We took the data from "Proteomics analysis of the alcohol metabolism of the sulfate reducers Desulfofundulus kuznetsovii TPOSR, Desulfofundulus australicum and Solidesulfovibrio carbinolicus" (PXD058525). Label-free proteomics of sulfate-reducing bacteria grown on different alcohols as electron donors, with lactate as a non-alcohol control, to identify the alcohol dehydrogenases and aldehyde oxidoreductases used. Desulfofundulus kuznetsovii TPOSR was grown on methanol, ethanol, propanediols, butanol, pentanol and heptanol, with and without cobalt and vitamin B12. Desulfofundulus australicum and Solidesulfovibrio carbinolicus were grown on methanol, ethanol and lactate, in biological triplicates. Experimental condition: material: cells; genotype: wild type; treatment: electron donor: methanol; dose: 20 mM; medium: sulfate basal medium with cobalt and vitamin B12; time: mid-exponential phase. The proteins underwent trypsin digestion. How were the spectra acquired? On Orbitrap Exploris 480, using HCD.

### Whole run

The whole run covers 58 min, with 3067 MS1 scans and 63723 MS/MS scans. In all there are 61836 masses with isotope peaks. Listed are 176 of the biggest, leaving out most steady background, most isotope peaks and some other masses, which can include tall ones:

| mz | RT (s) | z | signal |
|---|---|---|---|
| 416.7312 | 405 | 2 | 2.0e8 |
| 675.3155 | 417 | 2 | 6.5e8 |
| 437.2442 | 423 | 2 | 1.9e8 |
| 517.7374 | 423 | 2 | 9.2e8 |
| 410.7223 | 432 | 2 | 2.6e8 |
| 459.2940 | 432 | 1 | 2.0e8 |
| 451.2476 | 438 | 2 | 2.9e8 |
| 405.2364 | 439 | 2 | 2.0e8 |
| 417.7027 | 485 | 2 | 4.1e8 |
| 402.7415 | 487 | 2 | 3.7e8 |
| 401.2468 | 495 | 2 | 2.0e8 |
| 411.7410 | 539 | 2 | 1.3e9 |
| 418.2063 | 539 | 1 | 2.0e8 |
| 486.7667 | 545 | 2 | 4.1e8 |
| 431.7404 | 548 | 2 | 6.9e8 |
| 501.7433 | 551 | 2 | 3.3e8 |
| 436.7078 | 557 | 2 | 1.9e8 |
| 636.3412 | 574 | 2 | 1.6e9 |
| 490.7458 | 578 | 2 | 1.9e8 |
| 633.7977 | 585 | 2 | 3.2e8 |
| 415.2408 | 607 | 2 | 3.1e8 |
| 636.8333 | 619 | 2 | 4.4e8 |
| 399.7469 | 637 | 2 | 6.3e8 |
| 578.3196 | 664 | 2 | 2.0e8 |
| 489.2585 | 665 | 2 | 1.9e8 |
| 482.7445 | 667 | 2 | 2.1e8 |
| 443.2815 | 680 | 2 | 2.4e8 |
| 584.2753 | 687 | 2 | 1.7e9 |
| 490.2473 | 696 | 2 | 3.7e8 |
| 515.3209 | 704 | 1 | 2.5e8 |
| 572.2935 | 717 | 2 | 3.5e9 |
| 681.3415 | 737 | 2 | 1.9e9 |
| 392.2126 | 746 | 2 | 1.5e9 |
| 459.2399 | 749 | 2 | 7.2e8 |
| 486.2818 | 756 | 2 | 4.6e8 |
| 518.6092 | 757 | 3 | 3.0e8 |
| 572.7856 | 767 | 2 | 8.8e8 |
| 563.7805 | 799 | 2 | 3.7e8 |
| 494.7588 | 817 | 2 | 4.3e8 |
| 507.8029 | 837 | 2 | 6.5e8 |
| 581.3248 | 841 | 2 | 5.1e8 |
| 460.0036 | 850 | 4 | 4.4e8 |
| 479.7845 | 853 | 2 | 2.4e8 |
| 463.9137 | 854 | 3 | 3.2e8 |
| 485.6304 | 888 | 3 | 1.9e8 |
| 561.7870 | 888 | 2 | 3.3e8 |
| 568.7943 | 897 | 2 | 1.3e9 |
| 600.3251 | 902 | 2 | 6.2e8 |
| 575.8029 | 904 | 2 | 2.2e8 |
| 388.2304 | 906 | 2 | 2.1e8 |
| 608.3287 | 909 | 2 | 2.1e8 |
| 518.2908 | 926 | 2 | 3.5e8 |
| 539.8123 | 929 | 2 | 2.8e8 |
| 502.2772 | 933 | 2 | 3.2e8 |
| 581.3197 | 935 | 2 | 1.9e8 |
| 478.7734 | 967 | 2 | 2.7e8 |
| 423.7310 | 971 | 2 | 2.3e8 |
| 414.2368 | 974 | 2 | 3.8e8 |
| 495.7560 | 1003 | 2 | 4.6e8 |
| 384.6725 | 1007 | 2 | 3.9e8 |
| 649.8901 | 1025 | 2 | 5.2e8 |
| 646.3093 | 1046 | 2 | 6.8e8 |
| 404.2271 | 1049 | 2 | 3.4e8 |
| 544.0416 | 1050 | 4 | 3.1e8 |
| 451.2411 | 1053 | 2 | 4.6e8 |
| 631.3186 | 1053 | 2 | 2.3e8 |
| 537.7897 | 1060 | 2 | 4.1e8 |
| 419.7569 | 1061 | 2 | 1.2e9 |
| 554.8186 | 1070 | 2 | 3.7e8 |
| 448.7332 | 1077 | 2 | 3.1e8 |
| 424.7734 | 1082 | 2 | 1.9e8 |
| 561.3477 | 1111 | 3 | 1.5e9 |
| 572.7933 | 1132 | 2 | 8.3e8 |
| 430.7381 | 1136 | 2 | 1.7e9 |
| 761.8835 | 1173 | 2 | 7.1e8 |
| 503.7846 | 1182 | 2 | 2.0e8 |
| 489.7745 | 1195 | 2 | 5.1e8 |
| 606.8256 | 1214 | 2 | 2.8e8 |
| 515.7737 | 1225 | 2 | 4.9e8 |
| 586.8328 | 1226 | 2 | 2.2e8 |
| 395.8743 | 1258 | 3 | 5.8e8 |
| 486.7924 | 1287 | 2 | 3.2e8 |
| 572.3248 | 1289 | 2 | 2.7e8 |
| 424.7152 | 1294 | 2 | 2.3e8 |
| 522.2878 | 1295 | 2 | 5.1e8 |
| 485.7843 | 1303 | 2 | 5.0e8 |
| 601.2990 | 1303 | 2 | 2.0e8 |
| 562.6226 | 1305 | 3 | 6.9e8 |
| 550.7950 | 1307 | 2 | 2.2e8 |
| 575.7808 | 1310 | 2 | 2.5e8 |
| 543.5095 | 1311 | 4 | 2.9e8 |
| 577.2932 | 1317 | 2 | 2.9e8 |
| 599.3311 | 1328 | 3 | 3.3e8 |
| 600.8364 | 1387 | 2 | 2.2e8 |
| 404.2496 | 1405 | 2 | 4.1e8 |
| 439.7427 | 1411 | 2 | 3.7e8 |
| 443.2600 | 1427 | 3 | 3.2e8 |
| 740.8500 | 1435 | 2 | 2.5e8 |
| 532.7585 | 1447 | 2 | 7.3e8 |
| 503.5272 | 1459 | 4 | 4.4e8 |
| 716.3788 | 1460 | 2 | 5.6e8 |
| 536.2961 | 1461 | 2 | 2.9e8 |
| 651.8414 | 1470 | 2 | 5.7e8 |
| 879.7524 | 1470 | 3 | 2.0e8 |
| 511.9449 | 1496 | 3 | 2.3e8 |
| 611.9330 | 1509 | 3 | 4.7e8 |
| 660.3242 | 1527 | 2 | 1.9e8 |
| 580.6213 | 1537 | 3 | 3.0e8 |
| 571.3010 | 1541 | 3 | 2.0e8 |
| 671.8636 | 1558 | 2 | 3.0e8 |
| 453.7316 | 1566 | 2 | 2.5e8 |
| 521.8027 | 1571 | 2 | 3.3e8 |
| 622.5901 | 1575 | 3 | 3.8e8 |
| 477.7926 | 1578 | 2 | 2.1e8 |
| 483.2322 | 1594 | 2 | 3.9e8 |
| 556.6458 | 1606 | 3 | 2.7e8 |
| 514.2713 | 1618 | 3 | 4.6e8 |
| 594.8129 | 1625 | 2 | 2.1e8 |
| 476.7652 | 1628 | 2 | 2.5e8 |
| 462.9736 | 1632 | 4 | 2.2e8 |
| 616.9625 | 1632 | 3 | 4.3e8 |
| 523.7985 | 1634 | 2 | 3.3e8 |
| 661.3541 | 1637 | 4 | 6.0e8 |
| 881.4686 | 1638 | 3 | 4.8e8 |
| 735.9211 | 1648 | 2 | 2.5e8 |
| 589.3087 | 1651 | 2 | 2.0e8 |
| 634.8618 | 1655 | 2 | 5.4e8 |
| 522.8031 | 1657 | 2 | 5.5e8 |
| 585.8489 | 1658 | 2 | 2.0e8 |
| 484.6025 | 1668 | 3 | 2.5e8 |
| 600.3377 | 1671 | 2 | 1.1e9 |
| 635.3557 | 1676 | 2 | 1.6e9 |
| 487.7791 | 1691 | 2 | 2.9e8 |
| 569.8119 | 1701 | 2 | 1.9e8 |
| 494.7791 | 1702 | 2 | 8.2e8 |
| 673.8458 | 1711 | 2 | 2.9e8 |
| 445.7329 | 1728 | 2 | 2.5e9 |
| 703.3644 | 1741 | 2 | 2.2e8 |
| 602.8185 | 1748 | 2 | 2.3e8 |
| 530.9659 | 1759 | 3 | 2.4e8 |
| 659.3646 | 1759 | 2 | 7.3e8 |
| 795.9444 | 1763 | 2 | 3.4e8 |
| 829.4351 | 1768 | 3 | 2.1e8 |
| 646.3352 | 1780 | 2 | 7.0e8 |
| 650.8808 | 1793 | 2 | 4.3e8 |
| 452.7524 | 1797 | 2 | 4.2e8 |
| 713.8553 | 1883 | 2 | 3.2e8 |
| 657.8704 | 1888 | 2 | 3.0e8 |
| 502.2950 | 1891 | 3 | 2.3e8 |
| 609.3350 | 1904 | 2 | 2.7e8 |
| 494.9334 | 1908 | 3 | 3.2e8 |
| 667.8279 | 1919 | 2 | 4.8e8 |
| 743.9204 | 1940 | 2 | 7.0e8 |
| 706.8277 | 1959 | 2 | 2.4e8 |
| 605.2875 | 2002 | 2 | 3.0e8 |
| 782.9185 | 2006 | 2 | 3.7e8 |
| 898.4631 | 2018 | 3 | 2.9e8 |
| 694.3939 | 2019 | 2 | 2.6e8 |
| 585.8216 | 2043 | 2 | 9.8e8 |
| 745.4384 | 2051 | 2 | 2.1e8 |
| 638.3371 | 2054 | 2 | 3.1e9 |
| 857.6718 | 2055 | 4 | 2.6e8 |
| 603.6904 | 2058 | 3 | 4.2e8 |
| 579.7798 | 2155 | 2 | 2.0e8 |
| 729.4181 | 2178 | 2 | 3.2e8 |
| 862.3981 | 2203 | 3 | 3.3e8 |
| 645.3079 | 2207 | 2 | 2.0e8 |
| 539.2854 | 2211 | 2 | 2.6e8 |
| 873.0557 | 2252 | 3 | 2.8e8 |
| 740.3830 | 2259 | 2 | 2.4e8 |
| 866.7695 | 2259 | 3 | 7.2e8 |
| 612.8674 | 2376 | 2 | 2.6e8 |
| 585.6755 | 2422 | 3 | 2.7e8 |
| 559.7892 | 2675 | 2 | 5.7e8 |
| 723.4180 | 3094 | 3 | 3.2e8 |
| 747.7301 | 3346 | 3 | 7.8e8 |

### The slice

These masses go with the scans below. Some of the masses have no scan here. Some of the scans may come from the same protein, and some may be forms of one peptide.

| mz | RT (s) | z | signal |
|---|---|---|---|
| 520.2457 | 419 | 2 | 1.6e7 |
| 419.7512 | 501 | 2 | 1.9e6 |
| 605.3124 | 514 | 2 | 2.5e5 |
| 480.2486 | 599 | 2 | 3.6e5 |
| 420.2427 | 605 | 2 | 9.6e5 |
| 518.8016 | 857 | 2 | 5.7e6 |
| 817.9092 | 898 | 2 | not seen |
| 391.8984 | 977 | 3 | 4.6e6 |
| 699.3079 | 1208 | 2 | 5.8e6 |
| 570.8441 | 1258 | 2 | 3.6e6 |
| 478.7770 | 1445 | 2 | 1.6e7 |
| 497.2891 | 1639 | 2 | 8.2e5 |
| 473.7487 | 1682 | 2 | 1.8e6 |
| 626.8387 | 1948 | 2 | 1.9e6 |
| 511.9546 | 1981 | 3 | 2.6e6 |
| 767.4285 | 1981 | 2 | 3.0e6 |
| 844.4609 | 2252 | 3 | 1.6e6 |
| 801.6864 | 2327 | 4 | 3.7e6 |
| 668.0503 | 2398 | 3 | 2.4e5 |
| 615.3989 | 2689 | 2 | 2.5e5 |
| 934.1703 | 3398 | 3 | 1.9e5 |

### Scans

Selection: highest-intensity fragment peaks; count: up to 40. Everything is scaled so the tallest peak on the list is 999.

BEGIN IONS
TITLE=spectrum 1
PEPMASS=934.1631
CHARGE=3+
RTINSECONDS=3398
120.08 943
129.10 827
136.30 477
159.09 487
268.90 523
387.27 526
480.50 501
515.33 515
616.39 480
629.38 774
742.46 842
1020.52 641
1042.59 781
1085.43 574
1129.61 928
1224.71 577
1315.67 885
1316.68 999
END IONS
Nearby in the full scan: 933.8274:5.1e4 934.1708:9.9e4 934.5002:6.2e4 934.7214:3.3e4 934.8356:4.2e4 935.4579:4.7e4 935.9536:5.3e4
Candidate: LGTPEDVAGVVSFLVGESGGWINGAVIR picked at isotope +1 (fairly confident, 90%)
From: 3-ketoacyl-ACP reductase (C3Y92_10975, A0A4P6HKP1, Solidesulfovibrio carbinolicus)
Peak labels: [(120.08, "Imm-F"), (159.09, "Imm-W"), (387.27, "y3+"), (515.33, "y5+"), (629.38, "y6+"), (742.46, "y7+"), (1020.52, "b11-H2O+"), (1042.59, "y10+"), (1129.61, "y11+"), (1315.67, "y13+"), (1316.68, "y13+ M+1")]

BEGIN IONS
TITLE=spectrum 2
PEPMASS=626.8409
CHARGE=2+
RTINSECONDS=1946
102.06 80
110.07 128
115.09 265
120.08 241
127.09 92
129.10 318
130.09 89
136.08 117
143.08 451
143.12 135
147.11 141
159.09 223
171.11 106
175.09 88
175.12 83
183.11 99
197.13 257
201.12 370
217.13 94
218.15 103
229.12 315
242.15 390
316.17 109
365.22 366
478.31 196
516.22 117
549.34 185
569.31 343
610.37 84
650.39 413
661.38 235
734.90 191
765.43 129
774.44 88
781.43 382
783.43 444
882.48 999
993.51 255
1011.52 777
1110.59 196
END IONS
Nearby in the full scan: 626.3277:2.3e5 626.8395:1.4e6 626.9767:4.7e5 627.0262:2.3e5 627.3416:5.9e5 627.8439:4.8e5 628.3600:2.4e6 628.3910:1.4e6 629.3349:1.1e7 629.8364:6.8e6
Candidate: AAVETMTAIFAK (confident, 99%)
From: 3-ketoacyl-ACP reductase (C3Y92_10975, A0A4P6HKP1, Solidesulfovibrio carbinolicus)
Peak labels: [(102.06, "Imm-E"), (115.09, "a2+"), (120.08, "Imm-F"), (129.10, "y1-H2O+"), (130.09, "y1-NH3+"), (143.08, "b2+"), (143.12, "internal-AV-CO"), (147.11, "y1+"), (171.11, "internal-AV"), (201.12, "y2-NH3+"), (218.15, "y2+"), (229.12, "internal-VE"), (242.15, "b3+"), (365.22, "y3+"), (478.31, "y4+"), (549.34, "y5+"), (650.39, "y6+"), (781.43, "y7+"), (882.48, "y8+"), (993.51, "y9-H2O+"), (1011.52, "y9+"), (1110.59, "y10+")]

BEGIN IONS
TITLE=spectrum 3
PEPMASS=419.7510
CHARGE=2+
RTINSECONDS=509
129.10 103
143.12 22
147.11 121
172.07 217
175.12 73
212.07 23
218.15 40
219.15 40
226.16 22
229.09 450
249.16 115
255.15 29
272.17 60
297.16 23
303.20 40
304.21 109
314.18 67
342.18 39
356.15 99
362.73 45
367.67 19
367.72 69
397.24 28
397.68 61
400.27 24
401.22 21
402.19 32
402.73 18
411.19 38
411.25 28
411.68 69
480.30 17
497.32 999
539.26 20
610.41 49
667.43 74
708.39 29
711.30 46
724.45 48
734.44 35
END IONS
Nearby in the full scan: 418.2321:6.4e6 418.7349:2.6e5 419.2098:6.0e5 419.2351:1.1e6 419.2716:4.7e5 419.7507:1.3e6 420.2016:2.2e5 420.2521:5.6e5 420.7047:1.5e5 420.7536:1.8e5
Candidate: NGGIPKPR (confident, 99%)
From: Protease HtpX homolog (htpX, A0A4P6HRL3, Solidesulfovibrio carbinolicus)
Peak labels: [(172.07, "b2+"), (175.12, "y1+"), (212.07, "b3-NH3+"), (226.16, "internal-PK"), (229.09, "b3+"), (249.16, "y4++"), (255.15, "y2-NH3+"), (272.17, "y2+"), (314.18, "a4+"), (342.18, "b4+"), (362.73, "y7++"), (400.27, "y3+"), (480.30, "y4-NH3+"), (497.32, "y4+"), (610.41, "y5+"), (667.43, "y6+"), (724.45, "y7+")]

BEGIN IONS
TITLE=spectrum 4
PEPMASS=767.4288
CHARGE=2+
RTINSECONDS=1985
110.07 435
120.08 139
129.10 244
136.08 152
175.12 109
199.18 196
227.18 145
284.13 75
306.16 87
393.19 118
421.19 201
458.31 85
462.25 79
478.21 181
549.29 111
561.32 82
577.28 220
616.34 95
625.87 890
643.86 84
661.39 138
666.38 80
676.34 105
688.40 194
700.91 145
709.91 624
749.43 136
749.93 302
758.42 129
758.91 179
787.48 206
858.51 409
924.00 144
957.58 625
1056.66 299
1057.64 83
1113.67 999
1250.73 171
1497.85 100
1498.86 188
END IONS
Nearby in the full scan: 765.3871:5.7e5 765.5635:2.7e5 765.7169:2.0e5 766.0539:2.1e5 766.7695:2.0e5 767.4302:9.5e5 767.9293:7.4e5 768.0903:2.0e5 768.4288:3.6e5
Candidate: DPAHGVVAVTEGILR (confident, 99%)
From: Protease HtpX homolog (htpX, A0A4P6HRL3, Solidesulfovibrio carbinolicus)
Peak labels: [(110.07, "Imm-H"), (175.12, "y1+"), (199.18, "internal-IL-CO"), (227.18, "internal-IL"), (284.13, "b3+"), (306.16, "internal-PAH"), (393.19, "a4+"), (421.19, "b4+"), (458.31, "y4+"), (462.25, "internal-PAHGV"), (478.21, "b5+"), (561.32, "internal-PAHGVV"), (577.28, "b6+"), (625.87, "y12++"), (661.39, "y13++"), (676.34, "b7+"), (688.40, "y6+"), (700.91, "y14-H2O++"), (709.91, "y14++"), (758.42, "prec-H2O++"), (758.91, "prec-NH3++"), (787.48, "y7+"), (858.51, "y8+"), (957.58, "y9+"), (1056.66, "y10+"), (1113.67, "y11+"), (1250.73, "y12+")]

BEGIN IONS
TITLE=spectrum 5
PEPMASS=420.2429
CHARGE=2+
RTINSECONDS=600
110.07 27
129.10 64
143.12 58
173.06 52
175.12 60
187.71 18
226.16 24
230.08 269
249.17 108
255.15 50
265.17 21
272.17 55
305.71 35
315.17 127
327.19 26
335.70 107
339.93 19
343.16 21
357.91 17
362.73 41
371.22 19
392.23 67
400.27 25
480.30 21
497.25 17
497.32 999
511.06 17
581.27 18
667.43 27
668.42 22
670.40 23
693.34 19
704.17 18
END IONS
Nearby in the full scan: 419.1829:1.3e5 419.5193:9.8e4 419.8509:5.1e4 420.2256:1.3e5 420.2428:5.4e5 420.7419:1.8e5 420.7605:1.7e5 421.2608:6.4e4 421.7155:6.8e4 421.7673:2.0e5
Against scan 3, this peptide measures about 0.98 Da heavier. Shared peaks include that scan's y1+, y2+, y3+, y4+, y4++, y6+ and y7++. Shifted by that mass: scan 3's b2+ to 173.06, b3+ to 230.08, b4+ to 343.16.
Candidate: N(deam)GGIPKPR (confident, 99%)
From: Protease HtpX homolog (htpX, A0A4P6HRL3, Solidesulfovibrio carbinolicus)
Peak labels: [(173.06, "b2+"), (175.12, "y1+"), (226.16, "internal-PK"), (230.08, "b3+"), (249.17, "y4++"), (255.15, "y2-NH3+"), (272.17, "y2+"), (305.71, "y5++"), (315.17, "a4+"), (343.16, "b4+"), (362.73, "y7++"), (400.27, "y3+"), (480.30, "y4-NH3+"), (497.32, "y4+"), (667.43, "y6+")]

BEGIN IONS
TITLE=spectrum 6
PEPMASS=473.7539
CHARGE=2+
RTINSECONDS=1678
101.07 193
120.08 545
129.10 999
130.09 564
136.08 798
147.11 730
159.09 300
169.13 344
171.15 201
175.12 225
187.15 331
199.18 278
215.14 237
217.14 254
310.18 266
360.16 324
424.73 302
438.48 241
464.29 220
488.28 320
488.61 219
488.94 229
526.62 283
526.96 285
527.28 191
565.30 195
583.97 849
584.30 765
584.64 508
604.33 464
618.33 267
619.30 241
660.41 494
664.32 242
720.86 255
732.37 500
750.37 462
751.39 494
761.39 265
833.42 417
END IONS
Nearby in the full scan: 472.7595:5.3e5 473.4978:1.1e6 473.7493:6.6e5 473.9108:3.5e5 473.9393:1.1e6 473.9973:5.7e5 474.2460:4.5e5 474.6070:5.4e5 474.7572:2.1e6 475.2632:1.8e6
Candidate: ITLEEWR (leaning, 80%) or other (doubtful, 20%)
From: EF-hand domain-containing protein (C3Y92_02975, A0A4P6HMD6, Solidesulfovibrio carbinolicus), if the peptide is right
Peak labels: [(159.09, "Imm-W"), (175.12, "y1+"), (187.15, "a2+"), (215.14, "b2+"), (732.37, "y5+"), (833.42, "y6+")]

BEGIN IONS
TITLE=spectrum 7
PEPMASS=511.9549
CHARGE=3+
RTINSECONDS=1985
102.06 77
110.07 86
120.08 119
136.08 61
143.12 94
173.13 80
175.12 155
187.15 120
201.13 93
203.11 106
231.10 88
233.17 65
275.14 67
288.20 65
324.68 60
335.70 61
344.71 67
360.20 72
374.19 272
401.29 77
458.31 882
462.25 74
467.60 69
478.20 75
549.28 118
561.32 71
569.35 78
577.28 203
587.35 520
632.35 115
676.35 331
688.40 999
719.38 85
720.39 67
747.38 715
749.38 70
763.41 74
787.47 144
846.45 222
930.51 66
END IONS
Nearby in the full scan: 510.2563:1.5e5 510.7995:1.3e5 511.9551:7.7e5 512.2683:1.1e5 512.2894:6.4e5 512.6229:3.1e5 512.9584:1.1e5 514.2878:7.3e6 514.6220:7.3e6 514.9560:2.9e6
The same neutral mass as scan 4, at another charge and at about the same time. The peaks in common include that scan's b5+, b6+, b7+, y1+, y4+, y6+ and y7+.
Candidate: DPAHGVVAVTEGILR (confident, 99%)
From: Protease HtpX homolog (htpX, A0A4P6HRL3, Solidesulfovibrio carbinolicus)
Peak labels: [(102.06, "Imm-E"), (110.07, "Imm-H"), (173.13, "internal-VT-CO"), (175.12, "y1+"), (201.13, "internal-VT"), (203.11, "internal-TE-CO"), (231.10, "internal-TE"), (288.20, "y2+"), (335.70, "y6-H2O++"), (344.71, "y6++"), (374.19, "b8++"), (401.29, "y3+"), (458.31, "y4+"), (462.25, "internal-PAHGV"), (478.20, "b5+"), (549.28, "a6+"), (561.32, "internal-PAHGVV"), (569.35, "y5-H2O+"), (577.28, "b6+"), (587.35, "y5+"), (676.35, "b7+"), (688.40, "y6+"), (747.38, "b8+"), (787.47, "y7+"), (846.45, "b9+")]

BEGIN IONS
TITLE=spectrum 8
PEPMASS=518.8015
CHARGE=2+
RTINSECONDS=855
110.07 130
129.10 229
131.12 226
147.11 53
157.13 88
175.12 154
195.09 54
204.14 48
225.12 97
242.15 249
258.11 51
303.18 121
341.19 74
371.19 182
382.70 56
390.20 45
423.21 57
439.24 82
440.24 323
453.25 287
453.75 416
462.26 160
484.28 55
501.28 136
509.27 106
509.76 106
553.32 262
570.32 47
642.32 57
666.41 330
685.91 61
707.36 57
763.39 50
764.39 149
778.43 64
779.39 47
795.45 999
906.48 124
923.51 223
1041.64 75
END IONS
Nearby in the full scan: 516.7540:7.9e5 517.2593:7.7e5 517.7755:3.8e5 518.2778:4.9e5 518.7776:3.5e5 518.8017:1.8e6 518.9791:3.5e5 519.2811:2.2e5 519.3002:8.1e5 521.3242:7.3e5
Candidate: IQELLHQR (confident, 99%)
From: Uncharacterized protein (C3Y92_15720, A0A4P6I3W0, Solidesulfovibrio carbinolicus)
Peak labels: [(110.07, "Imm-H"), (175.12, "y1+"), (225.12, "b2-NH3+"), (242.15, "b2+"), (258.11, "internal-QE"), (303.18, "y2+"), (371.19, "b3+"), (423.21, "y3-NH3+"), (440.24, "y3+"), (453.25, "y7-H2O++"), (453.75, "y7-NH3++"), (462.26, "y7++"), (484.28, "b4+"), (553.32, "y4+"), (666.41, "y5+"), (778.43, "y6-NH3+"), (795.45, "y6+"), (906.48, "y7-NH3+"), (923.51, "y7+")]

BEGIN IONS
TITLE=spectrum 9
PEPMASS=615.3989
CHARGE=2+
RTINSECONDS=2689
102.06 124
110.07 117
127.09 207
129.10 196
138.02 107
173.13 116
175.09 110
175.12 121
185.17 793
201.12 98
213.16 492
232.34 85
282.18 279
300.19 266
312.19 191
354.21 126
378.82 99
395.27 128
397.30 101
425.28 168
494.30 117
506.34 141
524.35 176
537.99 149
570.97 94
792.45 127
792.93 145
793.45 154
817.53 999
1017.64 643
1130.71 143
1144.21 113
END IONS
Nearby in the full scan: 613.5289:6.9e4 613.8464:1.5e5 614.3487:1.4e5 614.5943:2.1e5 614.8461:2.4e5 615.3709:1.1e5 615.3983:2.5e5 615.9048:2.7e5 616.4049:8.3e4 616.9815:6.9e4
Candidate: VISIPTLIVFK (confident, 99%)
From: a variant or close relative of Thioredoxin (SAMN02745218_01277, A0A1M4Y8B7, Desulfofundulus australicus)
Peak labels: [(129.10, "y1-H2O+"), (173.13, "internal-IS-CO"), (185.17, "a2+"), (201.12, "internal-IS"), (213.16, "b2+"), (282.18, "b3-H2O+"), (300.19, "b3+"), (312.19, "internal-IPT"), (395.27, "b4-H2O+"), (425.28, "internal-IPTL"), (506.34, "y4+"), (524.35, "internal-PTLIV"), (817.53, "y7+"), (1017.64, "y9+"), (1130.71, "y10+")]

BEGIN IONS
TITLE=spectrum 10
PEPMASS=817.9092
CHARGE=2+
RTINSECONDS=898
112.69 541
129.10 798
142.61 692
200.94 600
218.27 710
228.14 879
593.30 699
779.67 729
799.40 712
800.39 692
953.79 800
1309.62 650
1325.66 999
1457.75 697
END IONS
Candidate: LNVDENQKTPADYK (tentative, 60%) or other (tentative, 40%)
From: Thioredoxin (SAMN02745218_01277, A0A1M4Y8B7, Desulfofundulus australicus), if the peptide is right
Peak labels: [(129.10, "y1-H2O+"), (228.14, "b2+"), (593.30, "y5+"), (1325.66, "b12+")]

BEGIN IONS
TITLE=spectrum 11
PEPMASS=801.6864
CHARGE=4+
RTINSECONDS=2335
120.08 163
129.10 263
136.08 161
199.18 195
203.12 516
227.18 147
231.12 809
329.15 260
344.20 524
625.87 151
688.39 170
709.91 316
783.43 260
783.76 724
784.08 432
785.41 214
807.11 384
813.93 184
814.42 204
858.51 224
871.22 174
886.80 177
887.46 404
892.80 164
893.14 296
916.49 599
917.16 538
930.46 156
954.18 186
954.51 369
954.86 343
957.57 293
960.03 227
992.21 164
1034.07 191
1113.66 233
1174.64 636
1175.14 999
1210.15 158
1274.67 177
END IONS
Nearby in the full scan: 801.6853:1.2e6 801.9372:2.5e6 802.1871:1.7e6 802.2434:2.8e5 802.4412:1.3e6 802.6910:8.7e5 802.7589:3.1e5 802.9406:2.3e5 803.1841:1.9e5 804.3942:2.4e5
Compared with scan 4, the neutral mass is about 1669.87 Da heavier. Recurring here: that scan's y6+, y8+, y9+, y11+, y12++ and y14++.
Candidate: VMIIAQEAPNAFATGRDPAHGVVAVTEGILR (fairly confident, 90%)
From: Protease HtpX homolog (htpX, A0A4P6HRL3, Solidesulfovibrio carbinolicus)
Peak labels: [(120.08, "Imm-F"), (199.18, "internal-II-CO"), (203.12, "a2+"), (227.18, "internal-II"), (231.12, "b2+"), (329.15, "internal-AQE"), (344.20, "b3+"), (625.87, "y12++"), (688.39, "y6+"), (709.91, "y14++"), (783.43, "y23+++"), (785.41, "b7+"), (807.11, "y24+++"), (858.51, "y8+"), (892.80, "y26+++"), (893.14, "y26+++ M+1"), (916.49, "y27+++"), (954.18, "y28+++"), (954.51, "y28+++ M+1"), (957.57, "y9+"), (960.03, "y19++"), (1113.66, "y11+"), (1174.64, "y23++"), (1175.14, "y23++ M+1"), (1210.15, "y24++"), (1274.67, "y25++")]

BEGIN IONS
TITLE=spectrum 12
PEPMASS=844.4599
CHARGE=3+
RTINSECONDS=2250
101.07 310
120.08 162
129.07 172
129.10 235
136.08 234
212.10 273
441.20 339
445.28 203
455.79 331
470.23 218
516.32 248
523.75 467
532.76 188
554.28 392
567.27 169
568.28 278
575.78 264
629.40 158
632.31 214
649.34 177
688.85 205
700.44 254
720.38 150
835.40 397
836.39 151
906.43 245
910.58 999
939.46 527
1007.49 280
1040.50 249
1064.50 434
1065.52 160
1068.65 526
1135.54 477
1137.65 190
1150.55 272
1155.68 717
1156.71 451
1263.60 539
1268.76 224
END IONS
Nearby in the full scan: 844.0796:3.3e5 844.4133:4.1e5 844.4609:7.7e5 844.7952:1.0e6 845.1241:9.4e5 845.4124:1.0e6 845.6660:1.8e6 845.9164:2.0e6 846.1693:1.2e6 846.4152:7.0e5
Candidate: SREYLADATGAQLSGTPLALAGALGK (confident, 99%)
From: Protease HtpX homolog (htpX, A0A4P6HRL3, Solidesulfovibrio carbinolicus)
Peak labels: [(101.07, "Imm-Q"), (129.07, "internal-GA"), (129.10, "y1-H2O+"), (136.08, "Imm-Y"), (445.28, "y5+"), (455.79, "y10++"), (516.32, "y6+"), (523.75, "b10-H2O++"), (532.76, "b10++"), (568.28, "b11++"), (629.40, "y7+"), (632.31, "b12++"), (649.34, "b5+"), (688.85, "b13++"), (700.44, "y8+"), (720.38, "b6+"), (835.40, "b7+"), (906.43, "b8+"), (910.58, "y10+"), (1007.49, "b9+"), (1064.50, "b10+"), (1068.65, "y12+"), (1135.54, "b11+"), (1137.65, "y13-H2O+"), (1155.68, "y13+"), (1263.60, "b12+"), (1268.76, "y14+")]

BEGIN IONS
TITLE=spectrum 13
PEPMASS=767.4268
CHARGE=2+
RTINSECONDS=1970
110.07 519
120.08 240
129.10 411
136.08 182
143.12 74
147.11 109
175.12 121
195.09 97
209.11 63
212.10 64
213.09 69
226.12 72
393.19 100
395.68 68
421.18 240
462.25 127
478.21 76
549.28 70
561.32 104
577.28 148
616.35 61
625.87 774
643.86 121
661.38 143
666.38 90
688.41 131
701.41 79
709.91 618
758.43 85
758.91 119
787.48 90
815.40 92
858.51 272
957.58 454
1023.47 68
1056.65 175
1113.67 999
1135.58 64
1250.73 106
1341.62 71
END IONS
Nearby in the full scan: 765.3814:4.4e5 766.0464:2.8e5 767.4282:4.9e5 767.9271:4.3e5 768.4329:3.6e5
Same neutral mass as scan 7, in a different charge state and at about the same time. Recurring here: that scan's b5+, b6+, y1+, y6+ and y7+.
Candidate: DPAHGVVAVTEGILR (confident, 99%)
From: Protease HtpX homolog (htpX, A0A4P6HRL3, Solidesulfovibrio carbinolicus)
Peak labels: [(110.07, "Imm-H"), (175.12, "y1+"), (195.09, "internal-HG"), (209.11, "internal-AH"), (213.09, "b2+"), (393.19, "a4+"), (421.18, "b4+"), (462.25, "internal-PAHGV"), (478.21, "b5+"), (549.28, "a6+"), (561.32, "internal-PAHGVV"), (577.28, "b6+"), (625.87, "y12++"), (661.38, "y13++"), (688.41, "y6+"), (709.91, "y14++"), (758.43, "prec-H2O++"), (758.91, "prec-NH3++"), (787.48, "y7+"), (858.51, "y8+"), (957.58, "y9+"), (1056.65, "y10+"), (1113.67, "y11+"), (1250.73, "y12+")]

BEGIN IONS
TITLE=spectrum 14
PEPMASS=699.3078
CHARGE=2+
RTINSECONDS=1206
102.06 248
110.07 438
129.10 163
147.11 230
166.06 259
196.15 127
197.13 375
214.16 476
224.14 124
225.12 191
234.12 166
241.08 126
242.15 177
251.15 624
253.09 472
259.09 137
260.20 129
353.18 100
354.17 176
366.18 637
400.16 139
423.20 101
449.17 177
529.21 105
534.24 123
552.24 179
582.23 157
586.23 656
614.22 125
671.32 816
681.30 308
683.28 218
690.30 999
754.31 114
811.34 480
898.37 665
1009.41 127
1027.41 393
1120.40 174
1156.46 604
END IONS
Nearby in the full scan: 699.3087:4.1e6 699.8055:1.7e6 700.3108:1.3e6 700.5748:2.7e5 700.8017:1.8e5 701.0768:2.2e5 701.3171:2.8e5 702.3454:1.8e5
Candidate: no peptide assigned

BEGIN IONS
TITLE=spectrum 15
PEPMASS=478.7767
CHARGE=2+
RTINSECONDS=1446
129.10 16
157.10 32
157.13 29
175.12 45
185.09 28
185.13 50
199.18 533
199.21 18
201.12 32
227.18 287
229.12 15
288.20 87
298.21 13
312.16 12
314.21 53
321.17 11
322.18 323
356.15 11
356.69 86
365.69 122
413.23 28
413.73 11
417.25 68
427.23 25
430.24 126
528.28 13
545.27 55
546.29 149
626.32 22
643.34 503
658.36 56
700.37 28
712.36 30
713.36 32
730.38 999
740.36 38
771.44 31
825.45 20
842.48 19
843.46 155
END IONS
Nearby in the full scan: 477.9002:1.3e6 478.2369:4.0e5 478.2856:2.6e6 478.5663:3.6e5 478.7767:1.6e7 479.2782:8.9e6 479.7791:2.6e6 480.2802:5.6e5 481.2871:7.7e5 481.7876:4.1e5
Candidate: LLSPEELR (confident, 99%)
From: Protease HtpX homolog (htpX, A0A4P6HRL3, Solidesulfovibrio carbinolicus)
Peak labels: [(157.10, "internal-SP-CO"), (175.12, "y1+"), (185.09, "internal-SP"), (199.18, "a2+"), (201.12, "internal-LS"), (227.18, "b2+"), (288.20, "y2+"), (314.21, "b3+"), (322.18, "y5++"), (356.15, "internal-PEE"), (356.69, "y6-H2O++"), (365.69, "y6++"), (413.23, "y7-H2O++"), (417.25, "y3+"), (528.28, "y4-H2O+"), (546.29, "y4+"), (626.32, "y5-NH3+"), (643.34, "y5+"), (712.36, "y6-H2O+"), (713.36, "y6-NH3+"), (730.38, "y6+"), (825.45, "y7-H2O+"), (843.46, "y7+")]

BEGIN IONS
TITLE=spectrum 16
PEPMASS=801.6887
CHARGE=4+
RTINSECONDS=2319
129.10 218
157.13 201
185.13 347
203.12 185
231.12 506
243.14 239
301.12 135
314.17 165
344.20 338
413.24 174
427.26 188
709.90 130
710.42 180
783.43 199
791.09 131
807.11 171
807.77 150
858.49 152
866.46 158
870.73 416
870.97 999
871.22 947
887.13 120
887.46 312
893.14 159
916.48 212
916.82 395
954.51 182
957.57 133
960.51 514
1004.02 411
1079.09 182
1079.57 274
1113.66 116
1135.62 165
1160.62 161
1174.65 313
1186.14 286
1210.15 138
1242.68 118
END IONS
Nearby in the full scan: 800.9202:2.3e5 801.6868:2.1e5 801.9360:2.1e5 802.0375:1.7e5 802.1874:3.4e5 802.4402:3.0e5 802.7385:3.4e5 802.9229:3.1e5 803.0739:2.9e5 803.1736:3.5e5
The same precursor as scan 11 and at about the same time. The peaks in common include that scan's y9+, y11+, y14++, y23++, y23+++, y24++, y24+++ and y27+++.
Candidate: VMIIAQEAPNAFATGRDPAHGVVAVTEGILR (fairly confident, 90%)
From: Protease HtpX homolog (htpX, A0A4P6HRL3, Solidesulfovibrio carbinolicus)
Peak labels: [(203.12, "a2+"), (231.12, "b2+"), (344.20, "b3+"), (413.24, "internal-EGIL"), (709.90, "y14++"), (783.43, "y23+++"), (807.11, "y24+++"), (858.49, "y8+"), (916.48, "y27+++"), (916.82, "y27+++ M+1"), (957.57, "y9+"), (1113.66, "y11+"), (1174.65, "y23++"), (1210.15, "y24++")]

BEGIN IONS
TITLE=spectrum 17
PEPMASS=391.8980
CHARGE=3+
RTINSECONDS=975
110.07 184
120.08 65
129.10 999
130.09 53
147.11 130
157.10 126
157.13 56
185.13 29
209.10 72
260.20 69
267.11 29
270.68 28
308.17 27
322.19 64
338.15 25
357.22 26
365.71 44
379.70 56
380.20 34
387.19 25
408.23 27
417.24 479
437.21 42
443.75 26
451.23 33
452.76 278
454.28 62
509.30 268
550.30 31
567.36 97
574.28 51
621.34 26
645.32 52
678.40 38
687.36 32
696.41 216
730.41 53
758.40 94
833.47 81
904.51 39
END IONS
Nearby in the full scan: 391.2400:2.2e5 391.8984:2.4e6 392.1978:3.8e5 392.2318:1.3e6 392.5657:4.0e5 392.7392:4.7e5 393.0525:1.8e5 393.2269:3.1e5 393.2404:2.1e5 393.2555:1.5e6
Candidate: GVIAHELGHIK (fairly confident, 95%)
From: Protease HtpX homolog (htpX, A0A4P6HRL3, Solidesulfovibrio carbinolicus)
Peak labels: [(110.07, "Imm-H"), (129.10, "a2+"), (130.09, "y1-NH3+"), (147.11, "y1+"), (157.10, "b2+"), (157.13, "internal-IA-CO"), (185.13, "internal-IA"), (209.10, "internal-AH"), (260.20, "y2+"), (267.11, "internal-HE"), (308.17, "internal-LGH"), (322.19, "internal-IAH"), (338.15, "internal-AHE"), (408.23, "y7-H2O++"), (417.24, "y7++"), (437.21, "internal-HELG"), (443.75, "y8-H2O++"), (451.23, "internal-IAHE"), (452.76, "y8++"), (454.28, "y4+"), (509.30, "y9++"), (567.36, "y5+"), (678.40, "y6-H2O+"), (696.41, "y6+"), (833.47, "y7+"), (904.51, "y8+")]

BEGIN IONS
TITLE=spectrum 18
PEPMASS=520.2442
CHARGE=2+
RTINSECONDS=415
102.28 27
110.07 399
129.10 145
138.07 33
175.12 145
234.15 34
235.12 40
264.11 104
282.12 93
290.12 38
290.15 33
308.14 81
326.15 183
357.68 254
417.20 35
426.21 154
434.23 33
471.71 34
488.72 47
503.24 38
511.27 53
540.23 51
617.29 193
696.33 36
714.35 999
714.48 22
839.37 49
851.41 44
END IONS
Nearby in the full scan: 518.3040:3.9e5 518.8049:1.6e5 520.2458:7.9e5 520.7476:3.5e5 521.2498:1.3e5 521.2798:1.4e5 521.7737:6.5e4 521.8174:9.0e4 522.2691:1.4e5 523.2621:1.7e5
Candidate: STHPPTEDR (confident, 98%)
From: Protease HtpX homolog (htpX, A0A4P6HRL3, Solidesulfovibrio carbinolicus)
Peak labels: [(110.07, "Imm-H"), (175.12, "y1+"), (235.12, "internal-HP"), (308.14, "b3-H2O+"), (326.15, "b3+"), (357.68, "y6++"), (417.20, "y7-H2O++"), (426.21, "y7++"), (540.23, "internal-PPTED"), (617.29, "y5+"), (696.33, "y6-H2O+"), (714.35, "y6+"), (851.41, "y7+")]

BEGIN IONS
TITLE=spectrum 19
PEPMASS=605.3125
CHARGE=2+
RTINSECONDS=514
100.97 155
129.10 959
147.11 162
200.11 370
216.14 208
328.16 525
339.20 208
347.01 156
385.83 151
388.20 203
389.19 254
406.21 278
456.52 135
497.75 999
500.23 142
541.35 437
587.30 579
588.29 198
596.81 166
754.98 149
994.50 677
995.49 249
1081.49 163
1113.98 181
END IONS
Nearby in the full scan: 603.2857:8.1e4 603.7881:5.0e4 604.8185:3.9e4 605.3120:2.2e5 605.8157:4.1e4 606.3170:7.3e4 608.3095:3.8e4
Candidate: no confident match

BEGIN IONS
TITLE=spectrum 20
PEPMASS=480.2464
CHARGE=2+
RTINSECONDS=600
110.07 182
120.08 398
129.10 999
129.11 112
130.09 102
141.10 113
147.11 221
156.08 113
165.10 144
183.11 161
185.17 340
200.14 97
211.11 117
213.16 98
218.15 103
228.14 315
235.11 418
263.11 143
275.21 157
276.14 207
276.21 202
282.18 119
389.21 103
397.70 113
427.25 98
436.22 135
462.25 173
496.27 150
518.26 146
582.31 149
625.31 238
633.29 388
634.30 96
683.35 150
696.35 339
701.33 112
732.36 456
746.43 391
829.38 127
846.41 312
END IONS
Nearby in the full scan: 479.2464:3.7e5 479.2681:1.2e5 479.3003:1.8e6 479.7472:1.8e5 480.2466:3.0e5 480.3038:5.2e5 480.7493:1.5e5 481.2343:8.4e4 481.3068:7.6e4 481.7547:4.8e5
Candidate: LNVDENQK (confident, 99%)
From: Thioredoxin (SAMN02745218_01277, A0A1M4Y8B7, Desulfofundulus australicus)
Peak labels: [(129.10, "y1-H2O+"), (130.09, "y1-NH3+"), (147.11, "y1+"), (200.14, "a2+"), (211.11, "b2-NH3+"), (228.14, "b2+"), (389.21, "y3+"), (518.26, "y4+"), (633.29, "y5+"), (732.36, "y6+"), (829.38, "y7-NH3+"), (846.41, "y7+")]

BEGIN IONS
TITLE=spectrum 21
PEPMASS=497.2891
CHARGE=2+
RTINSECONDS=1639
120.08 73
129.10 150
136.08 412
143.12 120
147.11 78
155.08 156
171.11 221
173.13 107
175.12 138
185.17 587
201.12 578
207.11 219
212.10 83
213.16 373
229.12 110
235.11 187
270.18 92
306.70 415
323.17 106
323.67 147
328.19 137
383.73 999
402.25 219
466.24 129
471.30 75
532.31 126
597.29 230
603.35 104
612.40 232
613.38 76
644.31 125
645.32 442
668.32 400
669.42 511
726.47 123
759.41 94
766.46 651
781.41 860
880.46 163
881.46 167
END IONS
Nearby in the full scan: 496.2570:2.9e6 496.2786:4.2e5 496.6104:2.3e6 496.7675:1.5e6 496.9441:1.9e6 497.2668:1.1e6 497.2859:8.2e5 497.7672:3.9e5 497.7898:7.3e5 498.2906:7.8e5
Candidate: IVLAMYGAR (fairly confident, 90%)
From: Protease HtpX homolog (htpX, A0A4P6HRL3, Solidesulfovibrio carbinolicus)
Peak labels: [(136.08, "Imm-Y"), (175.12, "y1+"), (185.17, "a2+"), (213.16, "b2+"), (466.24, "y4+"), (597.29, "y5+"), (668.32, "y6+"), (781.41, "y7+")]

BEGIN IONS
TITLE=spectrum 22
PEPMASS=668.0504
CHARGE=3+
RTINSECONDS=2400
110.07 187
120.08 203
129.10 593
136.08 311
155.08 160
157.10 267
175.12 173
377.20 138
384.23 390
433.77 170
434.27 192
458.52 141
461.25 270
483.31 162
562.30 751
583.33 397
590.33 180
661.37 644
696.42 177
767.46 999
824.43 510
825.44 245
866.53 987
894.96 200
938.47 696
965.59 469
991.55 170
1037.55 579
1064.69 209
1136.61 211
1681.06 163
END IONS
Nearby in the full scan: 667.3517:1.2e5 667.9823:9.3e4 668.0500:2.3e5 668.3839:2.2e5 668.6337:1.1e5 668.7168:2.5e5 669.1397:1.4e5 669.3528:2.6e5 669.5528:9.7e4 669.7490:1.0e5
Candidate: RLAANGLAVVVNYVTGQTR (confident, 99%)
From: 3-ketoacyl-ACP reductase (C3Y92_10975, A0A4P6HKP1, Solidesulfovibrio carbinolicus)
Peak labels: [(136.08, "Imm-Y"), (175.12, "y1+"), (384.23, "b8++"), (433.77, "b9++"), (461.25, "y4+"), (483.31, "b10++"), (562.30, "y5+"), (583.33, "b6+"), (661.37, "y6+"), (696.42, "b7+"), (767.46, "b8+"), (824.43, "y7+"), (866.53, "b9+"), (938.47, "y8+"), (965.59, "b10+"), (1037.55, "y9+"), (1136.61, "y10+")]

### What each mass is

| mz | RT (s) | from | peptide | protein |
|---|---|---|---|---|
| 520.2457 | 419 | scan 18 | STHPPTEDR | htpX |
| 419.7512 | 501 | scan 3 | NGGIPKPR | htpX |
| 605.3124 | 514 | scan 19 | unassigned | - |
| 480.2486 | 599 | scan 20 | LNVDENQK | Thioredoxin (A0A1M4Y8B7) |
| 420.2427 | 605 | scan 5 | N(deam)GGIPKPR | htpX |
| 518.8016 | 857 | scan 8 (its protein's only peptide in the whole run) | IQELLHQR | Uncharacterized protein (A0A4P6I3W0) (rests on one peptide) |
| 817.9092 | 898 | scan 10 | LNVDENQKTPADYK (uncertain) | Thioredoxin (A0A1M4Y8B7), if the peptide is right |
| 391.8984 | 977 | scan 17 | GVIAHELGHIK | htpX |
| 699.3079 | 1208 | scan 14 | unassigned | - |
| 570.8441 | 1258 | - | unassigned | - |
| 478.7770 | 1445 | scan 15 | LLSPEELR | htpX |
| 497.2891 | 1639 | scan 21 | IVLAMYGAR | htpX |
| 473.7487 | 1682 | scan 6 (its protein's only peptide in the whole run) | ITLEEWR (uncertain) | EF-hand domain-containing protein (A0A4P6HMD6), if the peptide is right (rests on one peptide) |
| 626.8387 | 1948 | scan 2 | AAVETMTAIFAK | 3-ketoacyl-ACP reductase (A0A4P6HKP1) |
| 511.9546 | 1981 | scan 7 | DPAHGVVAVTEGILR | htpX |
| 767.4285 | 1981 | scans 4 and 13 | DPAHGVVAVTEGILR | htpX |
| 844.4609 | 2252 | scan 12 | SREYLADATGAQLSGTPLALAGALGK | htpX |
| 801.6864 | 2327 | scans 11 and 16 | VMIIAQEAPNAFATGRDPAHGVVAVTEGILR | htpX |
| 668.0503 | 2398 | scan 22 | RLAANGLAVVVNYVTGQTR | 3-ketoacyl-ACP reductase (A0A4P6HKP1) |
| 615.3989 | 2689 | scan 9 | VISIPTLIVFK | a variant or close relative of Thioredoxin (A0A1M4Y8B7) |
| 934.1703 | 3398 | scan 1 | LGTPEDVAGVVSFLVGESGGWINGAVIR picked at isotope +1 | 3-ketoacyl-ACP reductase (A0A4P6HKP1) |

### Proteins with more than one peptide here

- Scans 1, 2 and 22: 3 peptides of 3-ketoacyl-ACP reductase (C3Y92_10975, A0A4P6HKP1, Solidesulfovibrio carbinolicus). These scans cover residues 23-41, 159-170 and 213-240 of its 246 residues.
- Scans 3, 4, 5, 7, 11, 12, 13, 15, 16, 17, 18 and 21: 8 peptides of Protease HtpX homolog (htpX, A0A4P6HRL3, Solidesulfovibrio carbinolicus). These scans cover residues 52-60, 80-137, 207-232 and 267-275 of its 285 residues.
- Scans 9 and 20: 2 peptides of Thioredoxin (SAMN02745218_01277, A0A1M4Y8B7, Desulfofundulus australicus) or of its close relatives. Scan 10 may belong here too.